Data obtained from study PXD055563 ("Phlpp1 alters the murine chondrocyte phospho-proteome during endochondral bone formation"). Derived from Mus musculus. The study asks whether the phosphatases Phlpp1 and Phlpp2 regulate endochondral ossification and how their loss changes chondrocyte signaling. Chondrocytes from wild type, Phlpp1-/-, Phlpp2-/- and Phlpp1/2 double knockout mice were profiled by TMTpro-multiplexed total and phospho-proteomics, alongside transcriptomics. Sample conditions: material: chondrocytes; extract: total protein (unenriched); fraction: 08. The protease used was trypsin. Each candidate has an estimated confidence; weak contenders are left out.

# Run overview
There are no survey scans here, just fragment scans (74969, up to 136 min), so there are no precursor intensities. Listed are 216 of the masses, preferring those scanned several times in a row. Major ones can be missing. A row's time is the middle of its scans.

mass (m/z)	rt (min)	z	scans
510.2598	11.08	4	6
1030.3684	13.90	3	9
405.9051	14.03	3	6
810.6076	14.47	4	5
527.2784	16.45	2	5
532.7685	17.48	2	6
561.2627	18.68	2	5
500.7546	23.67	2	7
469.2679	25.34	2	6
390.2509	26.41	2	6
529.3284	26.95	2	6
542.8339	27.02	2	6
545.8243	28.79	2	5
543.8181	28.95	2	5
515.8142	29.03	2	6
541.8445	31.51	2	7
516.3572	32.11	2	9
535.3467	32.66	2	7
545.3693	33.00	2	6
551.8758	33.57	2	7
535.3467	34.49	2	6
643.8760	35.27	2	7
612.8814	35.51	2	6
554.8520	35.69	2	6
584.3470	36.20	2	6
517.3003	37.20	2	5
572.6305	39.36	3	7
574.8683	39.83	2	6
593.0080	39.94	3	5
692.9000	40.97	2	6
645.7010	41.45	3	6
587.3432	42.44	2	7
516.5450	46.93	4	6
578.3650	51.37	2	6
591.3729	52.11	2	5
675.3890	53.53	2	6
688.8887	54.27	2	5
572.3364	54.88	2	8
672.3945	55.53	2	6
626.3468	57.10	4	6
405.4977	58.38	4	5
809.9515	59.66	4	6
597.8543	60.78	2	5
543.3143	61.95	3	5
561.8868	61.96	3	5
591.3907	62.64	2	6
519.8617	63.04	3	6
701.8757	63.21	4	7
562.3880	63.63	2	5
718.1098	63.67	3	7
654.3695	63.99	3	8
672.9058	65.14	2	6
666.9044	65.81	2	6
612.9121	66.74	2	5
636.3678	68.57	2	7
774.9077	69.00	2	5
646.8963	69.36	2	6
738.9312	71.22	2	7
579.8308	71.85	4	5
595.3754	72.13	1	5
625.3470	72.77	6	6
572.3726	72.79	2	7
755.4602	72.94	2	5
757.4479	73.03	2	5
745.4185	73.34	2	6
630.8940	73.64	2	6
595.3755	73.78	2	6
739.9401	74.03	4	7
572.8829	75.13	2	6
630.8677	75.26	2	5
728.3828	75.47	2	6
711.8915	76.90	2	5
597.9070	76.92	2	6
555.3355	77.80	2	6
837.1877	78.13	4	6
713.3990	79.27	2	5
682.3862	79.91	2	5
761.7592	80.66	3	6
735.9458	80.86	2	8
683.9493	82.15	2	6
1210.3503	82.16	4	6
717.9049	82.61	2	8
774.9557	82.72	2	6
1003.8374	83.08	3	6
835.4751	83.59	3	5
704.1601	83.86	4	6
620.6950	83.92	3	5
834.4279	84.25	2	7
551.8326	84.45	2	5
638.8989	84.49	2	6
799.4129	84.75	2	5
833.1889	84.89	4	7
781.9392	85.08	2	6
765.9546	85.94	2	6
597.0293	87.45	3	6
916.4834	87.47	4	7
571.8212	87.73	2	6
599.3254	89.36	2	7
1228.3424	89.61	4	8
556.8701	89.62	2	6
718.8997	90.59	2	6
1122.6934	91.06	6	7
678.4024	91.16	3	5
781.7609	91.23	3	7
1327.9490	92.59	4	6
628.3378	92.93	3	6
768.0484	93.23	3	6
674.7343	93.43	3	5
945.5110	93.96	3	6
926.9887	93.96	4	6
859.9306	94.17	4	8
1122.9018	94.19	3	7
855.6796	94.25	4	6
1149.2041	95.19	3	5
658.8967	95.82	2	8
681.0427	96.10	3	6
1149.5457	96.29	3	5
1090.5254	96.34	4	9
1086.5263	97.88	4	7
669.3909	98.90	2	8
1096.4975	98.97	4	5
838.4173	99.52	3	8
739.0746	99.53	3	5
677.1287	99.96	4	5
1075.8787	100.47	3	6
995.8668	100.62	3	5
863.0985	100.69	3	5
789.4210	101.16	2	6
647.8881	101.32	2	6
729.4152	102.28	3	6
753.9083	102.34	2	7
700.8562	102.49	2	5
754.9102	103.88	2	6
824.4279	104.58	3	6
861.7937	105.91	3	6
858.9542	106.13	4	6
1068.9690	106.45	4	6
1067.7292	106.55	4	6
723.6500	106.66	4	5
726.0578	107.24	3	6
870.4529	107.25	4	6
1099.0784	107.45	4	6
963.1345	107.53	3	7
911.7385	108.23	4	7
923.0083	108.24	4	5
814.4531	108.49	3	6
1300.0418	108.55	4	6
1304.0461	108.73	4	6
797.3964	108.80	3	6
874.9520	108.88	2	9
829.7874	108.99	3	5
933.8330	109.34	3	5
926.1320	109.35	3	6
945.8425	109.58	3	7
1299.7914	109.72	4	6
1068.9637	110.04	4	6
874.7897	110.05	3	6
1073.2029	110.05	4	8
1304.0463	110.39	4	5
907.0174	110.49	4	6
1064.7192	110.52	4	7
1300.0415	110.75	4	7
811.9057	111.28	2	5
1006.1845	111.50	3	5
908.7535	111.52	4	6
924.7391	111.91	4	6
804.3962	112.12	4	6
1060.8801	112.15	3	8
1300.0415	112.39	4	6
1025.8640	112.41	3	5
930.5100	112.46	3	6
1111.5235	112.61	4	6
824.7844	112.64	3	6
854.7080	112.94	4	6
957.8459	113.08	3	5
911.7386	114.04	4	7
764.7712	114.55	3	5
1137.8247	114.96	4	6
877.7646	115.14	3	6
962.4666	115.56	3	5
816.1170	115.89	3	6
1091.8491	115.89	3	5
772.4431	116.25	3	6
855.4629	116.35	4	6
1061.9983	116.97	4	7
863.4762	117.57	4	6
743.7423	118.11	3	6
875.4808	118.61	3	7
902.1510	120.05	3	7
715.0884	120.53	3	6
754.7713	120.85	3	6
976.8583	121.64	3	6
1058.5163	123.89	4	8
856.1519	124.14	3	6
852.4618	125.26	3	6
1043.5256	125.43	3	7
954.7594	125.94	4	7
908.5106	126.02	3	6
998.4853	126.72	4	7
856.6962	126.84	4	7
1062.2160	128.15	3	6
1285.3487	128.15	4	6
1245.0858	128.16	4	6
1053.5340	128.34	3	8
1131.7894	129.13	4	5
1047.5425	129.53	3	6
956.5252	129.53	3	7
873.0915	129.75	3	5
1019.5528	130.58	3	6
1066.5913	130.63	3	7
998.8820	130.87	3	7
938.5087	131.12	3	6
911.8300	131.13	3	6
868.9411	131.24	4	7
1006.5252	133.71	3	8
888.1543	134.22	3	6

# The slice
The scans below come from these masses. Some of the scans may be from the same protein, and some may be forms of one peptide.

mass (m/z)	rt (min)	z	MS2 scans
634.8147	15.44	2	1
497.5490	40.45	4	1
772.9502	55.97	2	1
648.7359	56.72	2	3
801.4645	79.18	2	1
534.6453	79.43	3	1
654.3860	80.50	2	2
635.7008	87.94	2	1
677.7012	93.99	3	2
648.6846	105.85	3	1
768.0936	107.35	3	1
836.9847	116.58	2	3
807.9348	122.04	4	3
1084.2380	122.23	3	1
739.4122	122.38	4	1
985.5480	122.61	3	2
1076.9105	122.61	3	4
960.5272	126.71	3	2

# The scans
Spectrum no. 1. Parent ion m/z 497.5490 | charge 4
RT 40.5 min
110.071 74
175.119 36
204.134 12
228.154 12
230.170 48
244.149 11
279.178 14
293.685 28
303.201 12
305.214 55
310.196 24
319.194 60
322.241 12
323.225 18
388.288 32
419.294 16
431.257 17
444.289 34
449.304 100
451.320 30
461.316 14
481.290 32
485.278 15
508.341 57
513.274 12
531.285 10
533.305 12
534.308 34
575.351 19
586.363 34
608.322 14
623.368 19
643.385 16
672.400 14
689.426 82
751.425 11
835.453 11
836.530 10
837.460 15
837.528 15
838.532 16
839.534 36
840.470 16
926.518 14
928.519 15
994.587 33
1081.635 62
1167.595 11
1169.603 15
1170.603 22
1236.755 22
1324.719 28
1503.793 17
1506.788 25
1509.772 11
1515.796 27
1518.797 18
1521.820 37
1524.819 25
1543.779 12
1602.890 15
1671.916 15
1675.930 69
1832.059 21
Fragment ions: {"305.214": "intact tag", "451.320": "y1", "461.316": "b1", "508.341": "y2", "623.368": "y3", "672.400": "b3-17", "689.426": "b3", "751.425": "y4", "1236.755": "b5"}
Assignment: (tmtpro)-RIDK(tmtpro)DQDGK(tmtpro) - 0.90

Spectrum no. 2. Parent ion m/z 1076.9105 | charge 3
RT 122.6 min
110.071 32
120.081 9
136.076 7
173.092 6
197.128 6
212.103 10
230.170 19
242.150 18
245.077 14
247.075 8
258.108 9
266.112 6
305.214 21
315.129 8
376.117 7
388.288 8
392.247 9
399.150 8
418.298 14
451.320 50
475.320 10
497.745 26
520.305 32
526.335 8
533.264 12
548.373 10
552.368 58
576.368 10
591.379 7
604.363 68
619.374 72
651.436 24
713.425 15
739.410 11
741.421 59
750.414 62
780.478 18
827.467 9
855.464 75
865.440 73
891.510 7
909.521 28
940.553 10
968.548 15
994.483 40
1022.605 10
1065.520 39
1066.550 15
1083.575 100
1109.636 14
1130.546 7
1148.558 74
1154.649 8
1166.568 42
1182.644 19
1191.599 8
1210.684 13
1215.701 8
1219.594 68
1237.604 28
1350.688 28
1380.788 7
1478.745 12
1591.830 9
Fragment ions: {"173.092": "int. AT", "242.150": "int. LQ", "245.077": "int. DE", "247.075": "int. MD", "258.108": "int. QE", "305.214": "intact tag", "315.129": "int. QEG", "376.117": "int. MDE", "392.247": "b1", "451.320": "y1", "520.305": "b2", "552.368": "y2", "591.379": "a3", "619.374": "b3", "651.436": "y3", "750.414": "b4", "780.478": "y4", "865.440": "b5", "891.510": "y5-18", "909.521": "y5", "994.483": "b6", "1022.605": "y6", "1065.520": "b7", "1109.636": "y7", "1148.558": "b8-18", "1166.568": "b8", "1182.644": "y19^2+", "1210.684": "y8", "1219.594": "b9-18", "1237.604": "b9", "1350.688": "b10", "1380.788": "y10", "1478.745": "b11", "1591.830": "b12"}
Assignment: (tmtpro)-SQVMDEATALQLQEGLTSIEEVTK(tmtpro) - 0.99

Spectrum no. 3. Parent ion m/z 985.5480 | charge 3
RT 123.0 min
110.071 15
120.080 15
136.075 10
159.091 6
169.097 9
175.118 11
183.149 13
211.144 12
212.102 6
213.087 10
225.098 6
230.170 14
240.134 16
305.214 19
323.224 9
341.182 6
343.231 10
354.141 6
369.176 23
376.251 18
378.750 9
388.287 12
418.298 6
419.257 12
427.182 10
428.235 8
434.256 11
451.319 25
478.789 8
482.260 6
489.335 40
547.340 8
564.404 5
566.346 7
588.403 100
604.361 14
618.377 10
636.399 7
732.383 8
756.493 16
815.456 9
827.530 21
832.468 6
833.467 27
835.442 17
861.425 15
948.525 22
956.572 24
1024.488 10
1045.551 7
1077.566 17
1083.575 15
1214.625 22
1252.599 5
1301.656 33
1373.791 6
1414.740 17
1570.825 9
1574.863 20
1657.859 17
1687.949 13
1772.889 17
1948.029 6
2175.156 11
Fragment ions: {"110.071": "immonium H", "136.075": "immonium Y", "169.097": "int. PA", "175.118": "y1", "225.098": "int. SH", "240.134": "int. PAA", "305.214": "intact tag", "354.141": "int. SHE", "369.176": "int. PAAE", "376.251": "b1", "482.260": "int. PAAEL", "489.335": "b2", "588.403": "b3", "756.493": "b5", "827.530": "b6", "835.442": "y6", "948.525": "y7", "956.572": "b7", "1077.566": "y8", "1214.625": "y9", "1301.656": "y10", "1414.740": "y11", "1570.825": "y13", "1657.859": "y14", "1772.889": "y15"}
Assignment: (tmtpro)-ALVPAAELLDSGVISHELYQQLQR - 0.99
Another precursor seems to contribute: (tmtpro)-ELASQPDVDGFLVGGASLK(tmtpro)PEFVDIINAK(tmtpro), 4+, precursor 986.31. Ions: y1 451.319, b2 547.340, b3 618.377, y3 636.399, b5 833.467, b7 1045.551

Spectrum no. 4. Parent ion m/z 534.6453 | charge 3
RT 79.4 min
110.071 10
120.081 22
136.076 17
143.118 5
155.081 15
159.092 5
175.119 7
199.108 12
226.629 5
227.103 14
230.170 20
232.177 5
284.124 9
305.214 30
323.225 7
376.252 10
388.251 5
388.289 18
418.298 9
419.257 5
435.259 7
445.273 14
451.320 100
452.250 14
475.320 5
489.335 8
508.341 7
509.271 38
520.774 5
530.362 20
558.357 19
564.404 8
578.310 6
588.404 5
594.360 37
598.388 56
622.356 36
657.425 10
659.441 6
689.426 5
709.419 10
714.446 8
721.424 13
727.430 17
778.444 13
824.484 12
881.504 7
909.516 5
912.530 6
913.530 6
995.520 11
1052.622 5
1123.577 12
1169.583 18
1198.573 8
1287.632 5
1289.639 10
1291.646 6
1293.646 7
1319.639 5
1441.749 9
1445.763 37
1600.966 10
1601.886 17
Fragment ions: {"120.081": "immonium F", "155.081": "int. GP", "199.108": "int. PE-28", "227.103": "int. PE", "284.124": "int. GPE", "305.214": "intact tag", "445.273": "b2-64", "451.320": "y1", "452.250": "b1", "509.271": "b2", "558.357": "b3-64", "594.360": "a3", "598.388": "y2", "622.356": "b3", "657.425": "b4-64", "709.419": "y3-18", "714.446": "b5-64", "721.424": "b4", "727.430": "y3", "778.444": "b5", "824.484": "y4", "881.504": "y5"}
Assignment: (tmtpro)-M(ox)GIVGPEFK(tmtpro) - 0.99

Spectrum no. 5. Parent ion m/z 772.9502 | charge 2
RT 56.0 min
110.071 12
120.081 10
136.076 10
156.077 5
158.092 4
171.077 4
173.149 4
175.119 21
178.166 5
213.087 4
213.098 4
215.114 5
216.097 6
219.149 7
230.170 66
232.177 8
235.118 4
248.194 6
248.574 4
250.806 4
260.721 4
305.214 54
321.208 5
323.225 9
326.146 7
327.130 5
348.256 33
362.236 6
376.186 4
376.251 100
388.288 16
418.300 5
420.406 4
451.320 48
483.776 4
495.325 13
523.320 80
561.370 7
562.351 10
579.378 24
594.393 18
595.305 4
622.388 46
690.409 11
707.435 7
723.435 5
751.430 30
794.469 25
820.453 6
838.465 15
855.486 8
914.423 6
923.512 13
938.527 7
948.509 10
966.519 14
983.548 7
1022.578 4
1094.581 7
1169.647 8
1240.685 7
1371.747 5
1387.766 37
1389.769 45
Fragment ions: {"120.081": "immonium F", "216.097": "int. SQ", "305.214": "intact tag", "348.256": "a1", "376.186": "int. FVE", "376.251": "b1", "451.320": "y1", "495.325": "a2", "523.320": "b2", "561.370": "y2-18", "562.351": "y2-17", "579.378": "y2", "594.393": "a3", "622.388": "b3", "690.409": "y3-17", "707.435": "y3", "723.435": "a4", "751.430": "b4", "794.469": "y4", "820.453": "b5-18", "838.465": "b5", "923.512": "y5", "938.527": "a6", "948.509": "b6-18", "966.519": "b6", "1022.578": "y6", "1094.581": "b7", "1169.647": "y7"}
Assignment: (tmtpro)-AFVESQQK(tmtpro) - 0.99

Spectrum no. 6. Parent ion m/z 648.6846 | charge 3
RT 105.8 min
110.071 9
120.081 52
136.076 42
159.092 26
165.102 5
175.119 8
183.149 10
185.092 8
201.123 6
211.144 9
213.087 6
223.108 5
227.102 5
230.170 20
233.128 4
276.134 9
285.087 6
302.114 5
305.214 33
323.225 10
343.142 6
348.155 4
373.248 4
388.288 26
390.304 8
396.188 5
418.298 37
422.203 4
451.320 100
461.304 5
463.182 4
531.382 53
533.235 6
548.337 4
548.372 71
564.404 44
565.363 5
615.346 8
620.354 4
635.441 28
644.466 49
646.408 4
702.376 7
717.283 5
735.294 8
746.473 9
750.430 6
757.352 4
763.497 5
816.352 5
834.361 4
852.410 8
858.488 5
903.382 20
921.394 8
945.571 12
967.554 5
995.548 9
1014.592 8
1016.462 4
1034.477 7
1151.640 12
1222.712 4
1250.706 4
Fragment ions: {"120.081": "immonium F", "136.076": "immonium Y", "185.092": "a2", "213.087": "b2", "305.214": "intact tag", "348.155": "a3", "451.320": "y1", "463.182": "b4", "533.235": "int. PYSGQ", "564.404": "y2", "635.441": "y3", "717.283": "b7-18", "735.294": "b7", "746.473": "y4-17", "763.497": "y4", "816.352": "b8-18", "834.361": "b8", "903.382": "b9-18", "921.394": "b9", "1016.462": "b10-18", "1034.477": "b10"}
Assignment: DPYSGQSVSLFQALK(tmtpro) - 0.99

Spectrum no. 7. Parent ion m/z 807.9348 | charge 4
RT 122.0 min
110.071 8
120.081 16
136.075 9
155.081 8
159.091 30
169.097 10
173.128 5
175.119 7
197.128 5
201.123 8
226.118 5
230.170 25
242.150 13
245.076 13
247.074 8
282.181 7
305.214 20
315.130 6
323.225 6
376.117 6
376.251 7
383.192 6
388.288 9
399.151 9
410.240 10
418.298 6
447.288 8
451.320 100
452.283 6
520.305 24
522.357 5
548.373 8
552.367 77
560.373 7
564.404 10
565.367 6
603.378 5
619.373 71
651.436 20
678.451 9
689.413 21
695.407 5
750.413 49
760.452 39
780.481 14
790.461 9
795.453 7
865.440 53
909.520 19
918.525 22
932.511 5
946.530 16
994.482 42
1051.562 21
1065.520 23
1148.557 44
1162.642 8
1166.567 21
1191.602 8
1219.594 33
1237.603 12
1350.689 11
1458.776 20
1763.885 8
Same neutral mass as scan 2, in a different charge state. Shared peaks include scan 2's b8, b9, b10, y1, y2, y3, y4 and y5.
Fragment ions: {"173.128": "int. SI-28", "201.123": "int. SI", "242.150": "int. LQ", "245.076": "int. DE", "247.074": "int. MD", "305.214": "intact tag", "315.130": "int. QEG", "376.117": "int. MDE", "451.320": "y1", "520.305": "b2", "552.367": "y2", "619.373": "b3", "651.436": "y3", "750.413": "b4", "780.481": "y4", "865.440": "b5", "909.520": "y5", "994.482": "b6", "1065.520": "b7", "1148.557": "b8-18", "1166.567": "b8", "1219.594": "b9-18", "1237.603": "b9", "1350.689": "b10"}
Assignment: (tmtpro)-SQVMDEATALQLQEGLTSIEEVTK(tmtpro) - 0.99

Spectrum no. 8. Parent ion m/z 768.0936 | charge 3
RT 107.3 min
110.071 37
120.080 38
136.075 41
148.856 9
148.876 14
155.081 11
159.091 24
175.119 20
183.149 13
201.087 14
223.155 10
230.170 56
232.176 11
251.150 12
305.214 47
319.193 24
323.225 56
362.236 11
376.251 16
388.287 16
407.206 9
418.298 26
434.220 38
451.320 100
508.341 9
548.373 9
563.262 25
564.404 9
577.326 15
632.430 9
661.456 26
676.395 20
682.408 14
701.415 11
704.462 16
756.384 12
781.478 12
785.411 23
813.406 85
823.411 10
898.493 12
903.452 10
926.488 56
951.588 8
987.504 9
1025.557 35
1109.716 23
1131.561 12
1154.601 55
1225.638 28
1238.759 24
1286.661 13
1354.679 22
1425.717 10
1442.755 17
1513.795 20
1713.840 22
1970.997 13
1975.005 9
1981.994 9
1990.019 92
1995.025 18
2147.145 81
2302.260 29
Fragment ions: {"159.091": "immonium W", "305.214": "intact tag", "362.236": "b1", "451.320": "y1", "577.326": "b3", "676.395": "b4", "987.504": "y6", "1286.661": "y8", "1425.717": "y10-17", "1442.755": "y10", "1513.795": "y11", "2302.260": "precursor"}
Assignment: (tmtpro)-GTNVIAGVWLEEAGQK(tmtpro) with a sodium ion in place of a proton (+21.982 Da) (unlocalised) - 0.90

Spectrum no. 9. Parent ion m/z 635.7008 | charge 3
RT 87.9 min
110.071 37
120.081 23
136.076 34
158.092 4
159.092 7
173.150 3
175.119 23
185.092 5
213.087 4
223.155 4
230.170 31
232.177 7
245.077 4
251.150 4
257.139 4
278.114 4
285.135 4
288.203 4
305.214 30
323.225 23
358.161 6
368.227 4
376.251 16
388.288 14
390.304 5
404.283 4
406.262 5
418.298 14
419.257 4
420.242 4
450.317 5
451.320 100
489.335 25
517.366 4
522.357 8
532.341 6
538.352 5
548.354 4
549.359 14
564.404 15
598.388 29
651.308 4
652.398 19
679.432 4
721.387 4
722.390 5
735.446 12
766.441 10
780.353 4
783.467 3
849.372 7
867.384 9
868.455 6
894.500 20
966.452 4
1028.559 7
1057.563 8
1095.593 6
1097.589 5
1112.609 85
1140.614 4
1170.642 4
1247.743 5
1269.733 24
Fragment ions: {"110.071": "immonium H", "120.081": "immonium F", "136.076": "immonium Y", "223.155": "int. IH-28", "251.150": "int. IH", "257.139": "int. HF-28", "278.114": "int. YN", "285.135": "int. HF", "305.214": "intact tag", "368.227": "y3^2+", "376.251": "b1", "451.320": "y1", "489.335": "b2", "598.388": "y2", "652.398": "b3", "735.446": "y3", "766.441": "b4", "894.500": "b5", "1057.563": "b6", "1170.642": "b7"}
Assignment: (tmtpro)-ALYNQYIHFK(tmtpro) - 0.99

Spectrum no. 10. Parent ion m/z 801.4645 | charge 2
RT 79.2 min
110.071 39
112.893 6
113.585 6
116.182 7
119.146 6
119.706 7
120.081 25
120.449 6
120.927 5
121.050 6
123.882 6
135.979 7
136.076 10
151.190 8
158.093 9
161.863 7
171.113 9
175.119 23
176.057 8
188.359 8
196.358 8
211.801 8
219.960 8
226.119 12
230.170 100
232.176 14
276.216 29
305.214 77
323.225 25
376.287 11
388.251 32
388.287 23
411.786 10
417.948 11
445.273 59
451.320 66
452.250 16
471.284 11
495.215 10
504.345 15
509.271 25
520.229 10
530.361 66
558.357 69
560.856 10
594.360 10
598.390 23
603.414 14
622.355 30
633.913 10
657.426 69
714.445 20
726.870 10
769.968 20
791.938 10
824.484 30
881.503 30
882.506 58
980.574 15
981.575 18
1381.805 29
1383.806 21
The same neutral mass as scan 4, in a different charge state and at about the same time. The peaks in common include that scan's b1, b2, b3, y1, y2, y4 and y5.
Fragment ions: {"120.081": "immonium F", "305.214": "intact tag", "445.273": "b2-64", "451.320": "y1", "452.250": "b1", "509.271": "b2", "558.357": "b3-64", "594.360": "a3", "598.390": "y2", "622.355": "b3", "657.426": "b4-64", "714.445": "b5-64", "824.484": "y4", "881.503": "y5", "980.574": "y6", "981.575": "y6 M+1"}
Assignment: (tmtpro)-M(ox)GIVGPEFK(tmtpro) - 0.99

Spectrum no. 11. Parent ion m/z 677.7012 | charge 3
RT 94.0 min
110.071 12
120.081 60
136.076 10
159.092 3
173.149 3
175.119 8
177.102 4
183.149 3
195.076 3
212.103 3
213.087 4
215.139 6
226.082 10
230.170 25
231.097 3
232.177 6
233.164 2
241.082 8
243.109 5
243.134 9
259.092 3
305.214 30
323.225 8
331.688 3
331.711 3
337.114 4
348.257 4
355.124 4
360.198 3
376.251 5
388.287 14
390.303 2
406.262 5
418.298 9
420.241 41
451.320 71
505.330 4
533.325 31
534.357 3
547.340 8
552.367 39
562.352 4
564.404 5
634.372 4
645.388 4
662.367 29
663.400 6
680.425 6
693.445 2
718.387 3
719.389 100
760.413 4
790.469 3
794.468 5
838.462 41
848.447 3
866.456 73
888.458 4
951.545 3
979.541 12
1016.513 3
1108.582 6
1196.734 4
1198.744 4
Fragment ions: {"120.081": "immonium F", "215.139": "int. IE-28", "231.097": "int. EE-28", "241.082": "int. EE-18", "243.109": "int. NQ", "243.134": "int. IE", "259.092": "int. EE", "305.214": "intact tag", "331.711": "y3-18^2+", "420.241": "b1", "451.320": "y1", "505.330": "a2", "533.325": "b2", "534.357": "y2-18", "552.367": "y2", "634.372": "a3", "662.367": "b3", "663.400": "y3-17", "680.425": "y3", "719.389": "b4", "794.468": "y4", "838.462": "a5", "848.447": "b5-18", "866.456": "b5", "951.545": "a6", "979.541": "b6", "1108.582": "b7"}
Assignment: (tmtpro)-DIEGFLEENQTK(tmtpro) - 0.99

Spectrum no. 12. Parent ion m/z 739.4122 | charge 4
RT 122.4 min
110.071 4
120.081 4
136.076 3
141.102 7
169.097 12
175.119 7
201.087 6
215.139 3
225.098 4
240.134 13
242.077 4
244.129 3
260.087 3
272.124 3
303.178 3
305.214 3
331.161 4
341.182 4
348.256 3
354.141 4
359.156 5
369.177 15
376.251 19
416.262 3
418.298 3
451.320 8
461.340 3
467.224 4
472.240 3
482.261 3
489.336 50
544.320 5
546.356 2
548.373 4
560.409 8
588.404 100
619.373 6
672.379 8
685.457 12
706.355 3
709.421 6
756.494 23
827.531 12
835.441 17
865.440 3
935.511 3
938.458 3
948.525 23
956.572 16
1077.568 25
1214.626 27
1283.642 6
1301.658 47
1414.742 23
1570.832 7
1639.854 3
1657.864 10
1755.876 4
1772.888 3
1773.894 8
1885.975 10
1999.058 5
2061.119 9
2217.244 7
Same neutral mass as scan 3, at another charge. The peaks in common include scan 3's y7, y8, y9, y10, y11, y13, y14 and y15.
Fragment ions: {"110.071": "immonium H", "136.076": "immonium Y", "141.102": "int. PA-28", "169.097": "int. PA", "175.119": "y1", "201.087": "int. AE", "225.098": "int. SH", "240.134": "int. PAA", "242.077": "int. DSG-18", "244.129": "int. SGV", "260.087": "int. DSG", "272.124": "int. AAE", "303.178": "y2", "305.214": "intact tag", "348.256": "a1", "354.141": "int. SHE", "359.156": "int. DSGV", "369.177": "int. PAAE", "376.251": "b1", "416.262": "y3", "461.340": "a2", "467.224": "int. ISHE", "482.261": "int. PAAEL", "489.336": "b2", "544.320": "y4", "560.409": "a3", "588.404": "b3", "672.379": "y5", "685.457": "b4", "756.494": "b5", "827.531": "b6", "835.441": "y6", "948.525": "y7", "956.572": "b7", "1077.568": "y8", "1214.626": "y9", "1283.642": "y10-18", "1301.658": "y10", "1414.742": "y11", "1570.832": "y13", "1639.854": "y14-18", "1657.864": "y14", "1755.876": "y15-17", "1772.888": "y15", "1885.975": "y16", "1999.058": "y17"}
Assignment: (tmtpro)-ALVPAAELLDSGVISHELYQQLQR - 0.99

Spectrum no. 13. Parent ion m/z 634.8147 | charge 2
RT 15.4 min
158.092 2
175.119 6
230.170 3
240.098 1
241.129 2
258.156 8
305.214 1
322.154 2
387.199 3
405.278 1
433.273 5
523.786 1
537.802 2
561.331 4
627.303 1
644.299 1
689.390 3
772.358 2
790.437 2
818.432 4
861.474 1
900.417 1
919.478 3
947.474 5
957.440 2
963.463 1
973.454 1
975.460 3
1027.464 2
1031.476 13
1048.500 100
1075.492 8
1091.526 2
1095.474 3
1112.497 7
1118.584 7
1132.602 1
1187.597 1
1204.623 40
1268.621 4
Fragment ions: {"158.092": "y1-17", "175.119": "y1", "258.156": "y2-64", "305.214": "intact tag", "322.154": "y2", "387.199": "y3-64", "405.278": "a1", "433.273": "b1", "561.331": "b2", "644.299": "y5-64", "689.390": "b3", "772.358": "y6-64", "790.437": "a4", "818.432": "b4", "919.478": "a5", "947.474": "b5", "1268.621": "precursor"}
Assignment: (tmtpro)-QQQEEM(ox)R - 0.90

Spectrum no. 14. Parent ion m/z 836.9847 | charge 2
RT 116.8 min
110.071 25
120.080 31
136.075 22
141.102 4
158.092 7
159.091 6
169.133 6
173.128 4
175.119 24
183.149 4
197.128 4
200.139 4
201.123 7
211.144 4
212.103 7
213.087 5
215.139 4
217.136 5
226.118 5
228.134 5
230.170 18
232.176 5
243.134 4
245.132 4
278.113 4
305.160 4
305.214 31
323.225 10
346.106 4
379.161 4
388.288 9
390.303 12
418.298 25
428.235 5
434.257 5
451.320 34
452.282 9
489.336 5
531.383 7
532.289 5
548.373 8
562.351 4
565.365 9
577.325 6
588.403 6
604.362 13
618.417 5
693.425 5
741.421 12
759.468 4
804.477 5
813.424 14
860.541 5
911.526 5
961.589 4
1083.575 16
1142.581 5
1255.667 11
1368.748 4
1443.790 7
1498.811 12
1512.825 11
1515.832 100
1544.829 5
Fragment ions: {"120.080": "immonium F", "136.075": "immonium Y", "158.092": "y1-17", "175.119": "y1", "305.160": "y2-17", "305.214": "intact tag", "379.161": "int. TYN", "390.303": "a1", "418.298": "b1", "531.383": "b2", "532.289": "y4-17", "618.417": "b3", "813.424": "y6", "860.541": "b5", "961.589": "b6", "1142.581": "y9", "1255.667": "y10"}
Assignment: (tmtpro)-IISLETYNLFR - 0.99

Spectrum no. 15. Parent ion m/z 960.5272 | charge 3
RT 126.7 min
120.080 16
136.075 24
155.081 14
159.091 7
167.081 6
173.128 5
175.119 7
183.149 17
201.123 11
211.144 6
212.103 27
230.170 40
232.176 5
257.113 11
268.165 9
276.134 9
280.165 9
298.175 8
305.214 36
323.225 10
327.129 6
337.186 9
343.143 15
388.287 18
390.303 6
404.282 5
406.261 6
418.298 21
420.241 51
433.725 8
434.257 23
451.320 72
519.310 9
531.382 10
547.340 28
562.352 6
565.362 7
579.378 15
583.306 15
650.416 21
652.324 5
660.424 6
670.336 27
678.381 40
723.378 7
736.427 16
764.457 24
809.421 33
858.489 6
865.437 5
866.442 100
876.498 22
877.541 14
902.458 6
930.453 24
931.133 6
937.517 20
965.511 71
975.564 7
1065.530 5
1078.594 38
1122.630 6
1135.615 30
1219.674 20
Fragment ions: {"155.081": "int. GP", "173.128": "int. LS-28", "183.149": "int. PL-28", "201.123": "int. LS", "211.144": "int. PL", "212.103": "int. PN", "268.165": "int. LGP", "280.165": "int. PLS-18", "298.175": "int. PLS", "305.214": "intact tag", "327.129": "int. DPN", "343.143": "int. PNM", "406.261": "a1", "434.257": "b1", "451.320": "y1", "547.340": "b2", "562.352": "y2-17", "579.378": "y2", "650.416": "y3", "678.381": "b3", "764.457": "y4", "809.421": "b4", "866.442": "b5", "877.541": "y5", "937.517": "a6", "965.511": "b6", "1078.594": "b7", "1122.630": "y7", "1135.615": "b8", "1219.674": "y8"}
Assignment: (tmtpro)-ELMMGVLGPLSIDPNMLNAQK(tmtpro) - 0.99

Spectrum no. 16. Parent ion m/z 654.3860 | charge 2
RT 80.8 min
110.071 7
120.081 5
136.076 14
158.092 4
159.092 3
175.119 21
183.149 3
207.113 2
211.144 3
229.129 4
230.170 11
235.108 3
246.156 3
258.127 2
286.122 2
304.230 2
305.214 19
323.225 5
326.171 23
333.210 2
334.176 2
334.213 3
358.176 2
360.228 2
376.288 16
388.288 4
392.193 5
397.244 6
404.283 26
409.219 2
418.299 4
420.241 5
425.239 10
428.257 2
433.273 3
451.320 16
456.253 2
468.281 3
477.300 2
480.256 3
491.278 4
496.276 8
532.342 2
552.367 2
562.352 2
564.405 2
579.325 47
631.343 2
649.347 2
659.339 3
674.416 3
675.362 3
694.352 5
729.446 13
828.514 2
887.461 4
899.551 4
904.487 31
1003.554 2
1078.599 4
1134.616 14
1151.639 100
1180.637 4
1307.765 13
Fragment ions: {"136.076": "immonium Y", "158.092": "y1-17", "175.119": "y1", "229.129": "y2-17", "246.156": "y2", "305.214": "intact tag", "326.171": "int. PLD", "334.176": "int. VAY", "376.288": "a1", "392.193": "y3-17", "404.283": "b1", "409.219": "y3", "425.239": "int. PLDV", "480.256": "y4", "496.276": "int. PLDVA", "579.325": "y5", "659.339": "int. PLDVAY", "694.352": "y6", "729.446": "b4", "828.514": "b5", "887.461": "y8-17", "899.551": "b6", "904.487": "y8", "1307.765": "precursor"}
Assignment: (tmtpro)-VPLDVAYAR - 0.99

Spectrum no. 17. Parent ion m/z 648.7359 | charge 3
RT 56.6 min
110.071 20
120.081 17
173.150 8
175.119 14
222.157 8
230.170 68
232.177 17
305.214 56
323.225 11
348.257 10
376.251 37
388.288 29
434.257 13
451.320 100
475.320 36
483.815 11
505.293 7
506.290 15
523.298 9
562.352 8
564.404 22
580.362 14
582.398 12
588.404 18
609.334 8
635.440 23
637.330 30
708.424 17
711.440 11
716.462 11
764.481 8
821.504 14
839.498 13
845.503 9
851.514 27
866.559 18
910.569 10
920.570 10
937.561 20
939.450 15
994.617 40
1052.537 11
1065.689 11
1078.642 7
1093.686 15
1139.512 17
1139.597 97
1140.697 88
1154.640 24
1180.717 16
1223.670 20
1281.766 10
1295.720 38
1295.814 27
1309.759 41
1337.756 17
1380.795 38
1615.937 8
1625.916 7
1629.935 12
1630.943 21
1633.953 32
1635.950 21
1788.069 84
Fragment ions: {"305.214": "intact tag", "451.320": "y1", "564.404": "y2", "635.440": "y3", "764.481": "y4", "851.514": "y5", "866.559": "b2", "994.617": "b3", "1065.689": "a4", "1078.642": "y7", "1093.686": "b4", "1180.717": "b5", "1281.766": "a6", "1309.759": "b6", "1380.795": "b7"}
Assignment: (tmtpro)-K(tmtpro)EQVSEAIK(tmtpro) - 0.98

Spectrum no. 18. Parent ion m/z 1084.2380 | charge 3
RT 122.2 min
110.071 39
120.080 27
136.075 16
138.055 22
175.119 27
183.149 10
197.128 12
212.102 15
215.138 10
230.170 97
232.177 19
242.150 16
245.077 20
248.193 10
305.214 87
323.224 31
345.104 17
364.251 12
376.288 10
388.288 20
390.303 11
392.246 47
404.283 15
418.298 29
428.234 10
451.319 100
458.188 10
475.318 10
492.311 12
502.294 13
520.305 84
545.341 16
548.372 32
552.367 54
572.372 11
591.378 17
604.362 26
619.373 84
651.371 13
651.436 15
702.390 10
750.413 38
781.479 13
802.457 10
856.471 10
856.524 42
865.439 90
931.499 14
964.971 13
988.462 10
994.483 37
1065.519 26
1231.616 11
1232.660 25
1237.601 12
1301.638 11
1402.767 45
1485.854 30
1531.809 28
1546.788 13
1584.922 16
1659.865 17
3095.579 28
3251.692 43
Relative to scan 7, the neutral mass is about 21.98 Da heavier. Shared peaks include that scan's b4, b5, b6, b7, b9, y1, y2 and y3. Shifted by that mass: that scan's y4 to 802.457, y5 to 931.499.
Fragment ions: {"197.128": "int. LT-18", "215.138": "int. LT", "242.150": "int. LQ", "245.077": "int. DE", "305.214": "intact tag", "364.251": "a1", "392.246": "b1", "451.319": "y1", "492.311": "a2", "502.294": "b2-18", "520.305": "b2", "552.367": "y2", "591.378": "a3", "619.373": "b3", "651.436": "y3", "750.413": "b4", "802.457": "y4", "865.439": "b5", "931.499": "y5", "994.483": "b6", "1065.519": "b7", "1232.660": "y8", "1237.601": "b9", "1402.767": "y10", "1531.809": "y11", "1659.865": "y12"}
Assignment: (tmtpro)-SQVMDEATALQLQEGLTSIEEVTK(tmtpro) plus a sodium ion in place of a proton (+21.982 Da), site not determined - 0.90

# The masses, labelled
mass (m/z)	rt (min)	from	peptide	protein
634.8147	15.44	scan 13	(tmtpro)-QQQEEM(ox)R	Macf1 (or a close relative)
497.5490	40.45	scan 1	(tmtpro)-RIDK(tmtpro)DQDGK(tmtpro)	Macf1 (or a close relative)
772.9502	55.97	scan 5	(tmtpro)-AFVESQQK(tmtpro)	Macf1
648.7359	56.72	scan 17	(tmtpro)-K(tmtpro)EQVSEAIK(tmtpro)	Macf1
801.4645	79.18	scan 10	(tmtpro)-M(ox)GIVGPEFK(tmtpro)	Plec
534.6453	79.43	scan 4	(tmtpro)-M(ox)GIVGPEFK(tmtpro)	Plec
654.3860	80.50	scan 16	(tmtpro)-VPLDVAYAR	Plec
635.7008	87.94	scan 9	(tmtpro)-ALYNQYIHFK(tmtpro)	Macf1
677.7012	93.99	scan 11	(tmtpro)-DIEGFLEENQTK(tmtpro)	Macf1
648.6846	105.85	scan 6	DPYSGQSVSLFQALK(tmtpro)	Plec
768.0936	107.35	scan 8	(tmtpro)-GTNVIAGVWLEEAGQK(tmtpro) with a sodium ion in place of a proton (+21.982 Da); the site is not settled	Plec
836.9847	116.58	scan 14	(tmtpro)-IISLETYNLFR	Plec
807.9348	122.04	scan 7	(tmtpro)-SQVMDEATALQLQEGLTSIEEVTK(tmtpro)	Plec
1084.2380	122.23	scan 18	(tmtpro)-SQVMDEATALQLQEGLTSIEEVTK(tmtpro) plus a sodium ion in place of a proton (+21.982 Da), site not determined	Plec
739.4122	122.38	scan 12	(tmtpro)-ALVPAAELLDSGVISHELYQQLQR	Plec
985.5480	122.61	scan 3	(tmtpro)-ALVPAAELLDSGVISHELYQQLQR	Plec
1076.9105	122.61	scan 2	(tmtpro)-SQVMDEATALQLQEGLTSIEEVTK(tmtpro)	Plec
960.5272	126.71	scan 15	(tmtpro)-ELMMGVLGPLSIDPNMLNAQK(tmtpro)	a variant or close relative of Macf1

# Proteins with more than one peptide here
- Scans 1, 5, 9, 11, 13, 15 and 17: 7 peptides of Microtubule-actin cross-linking factor 1, isoforms 1/2/3/4 (Macf1, Q9QXZ0) or of its close relatives.
- Scans 2, 3, 4, 6, 7, 8, 10, 12, 14, 16 and 18: 7 peptides of Plectin (Plec, Q9QXS1). These scans cover residues 3123-3146, 3166-3181, 3251-3265, 3296-3304, 3801-3811, 4044-4067 and 4137-4145 of its 4691 residues.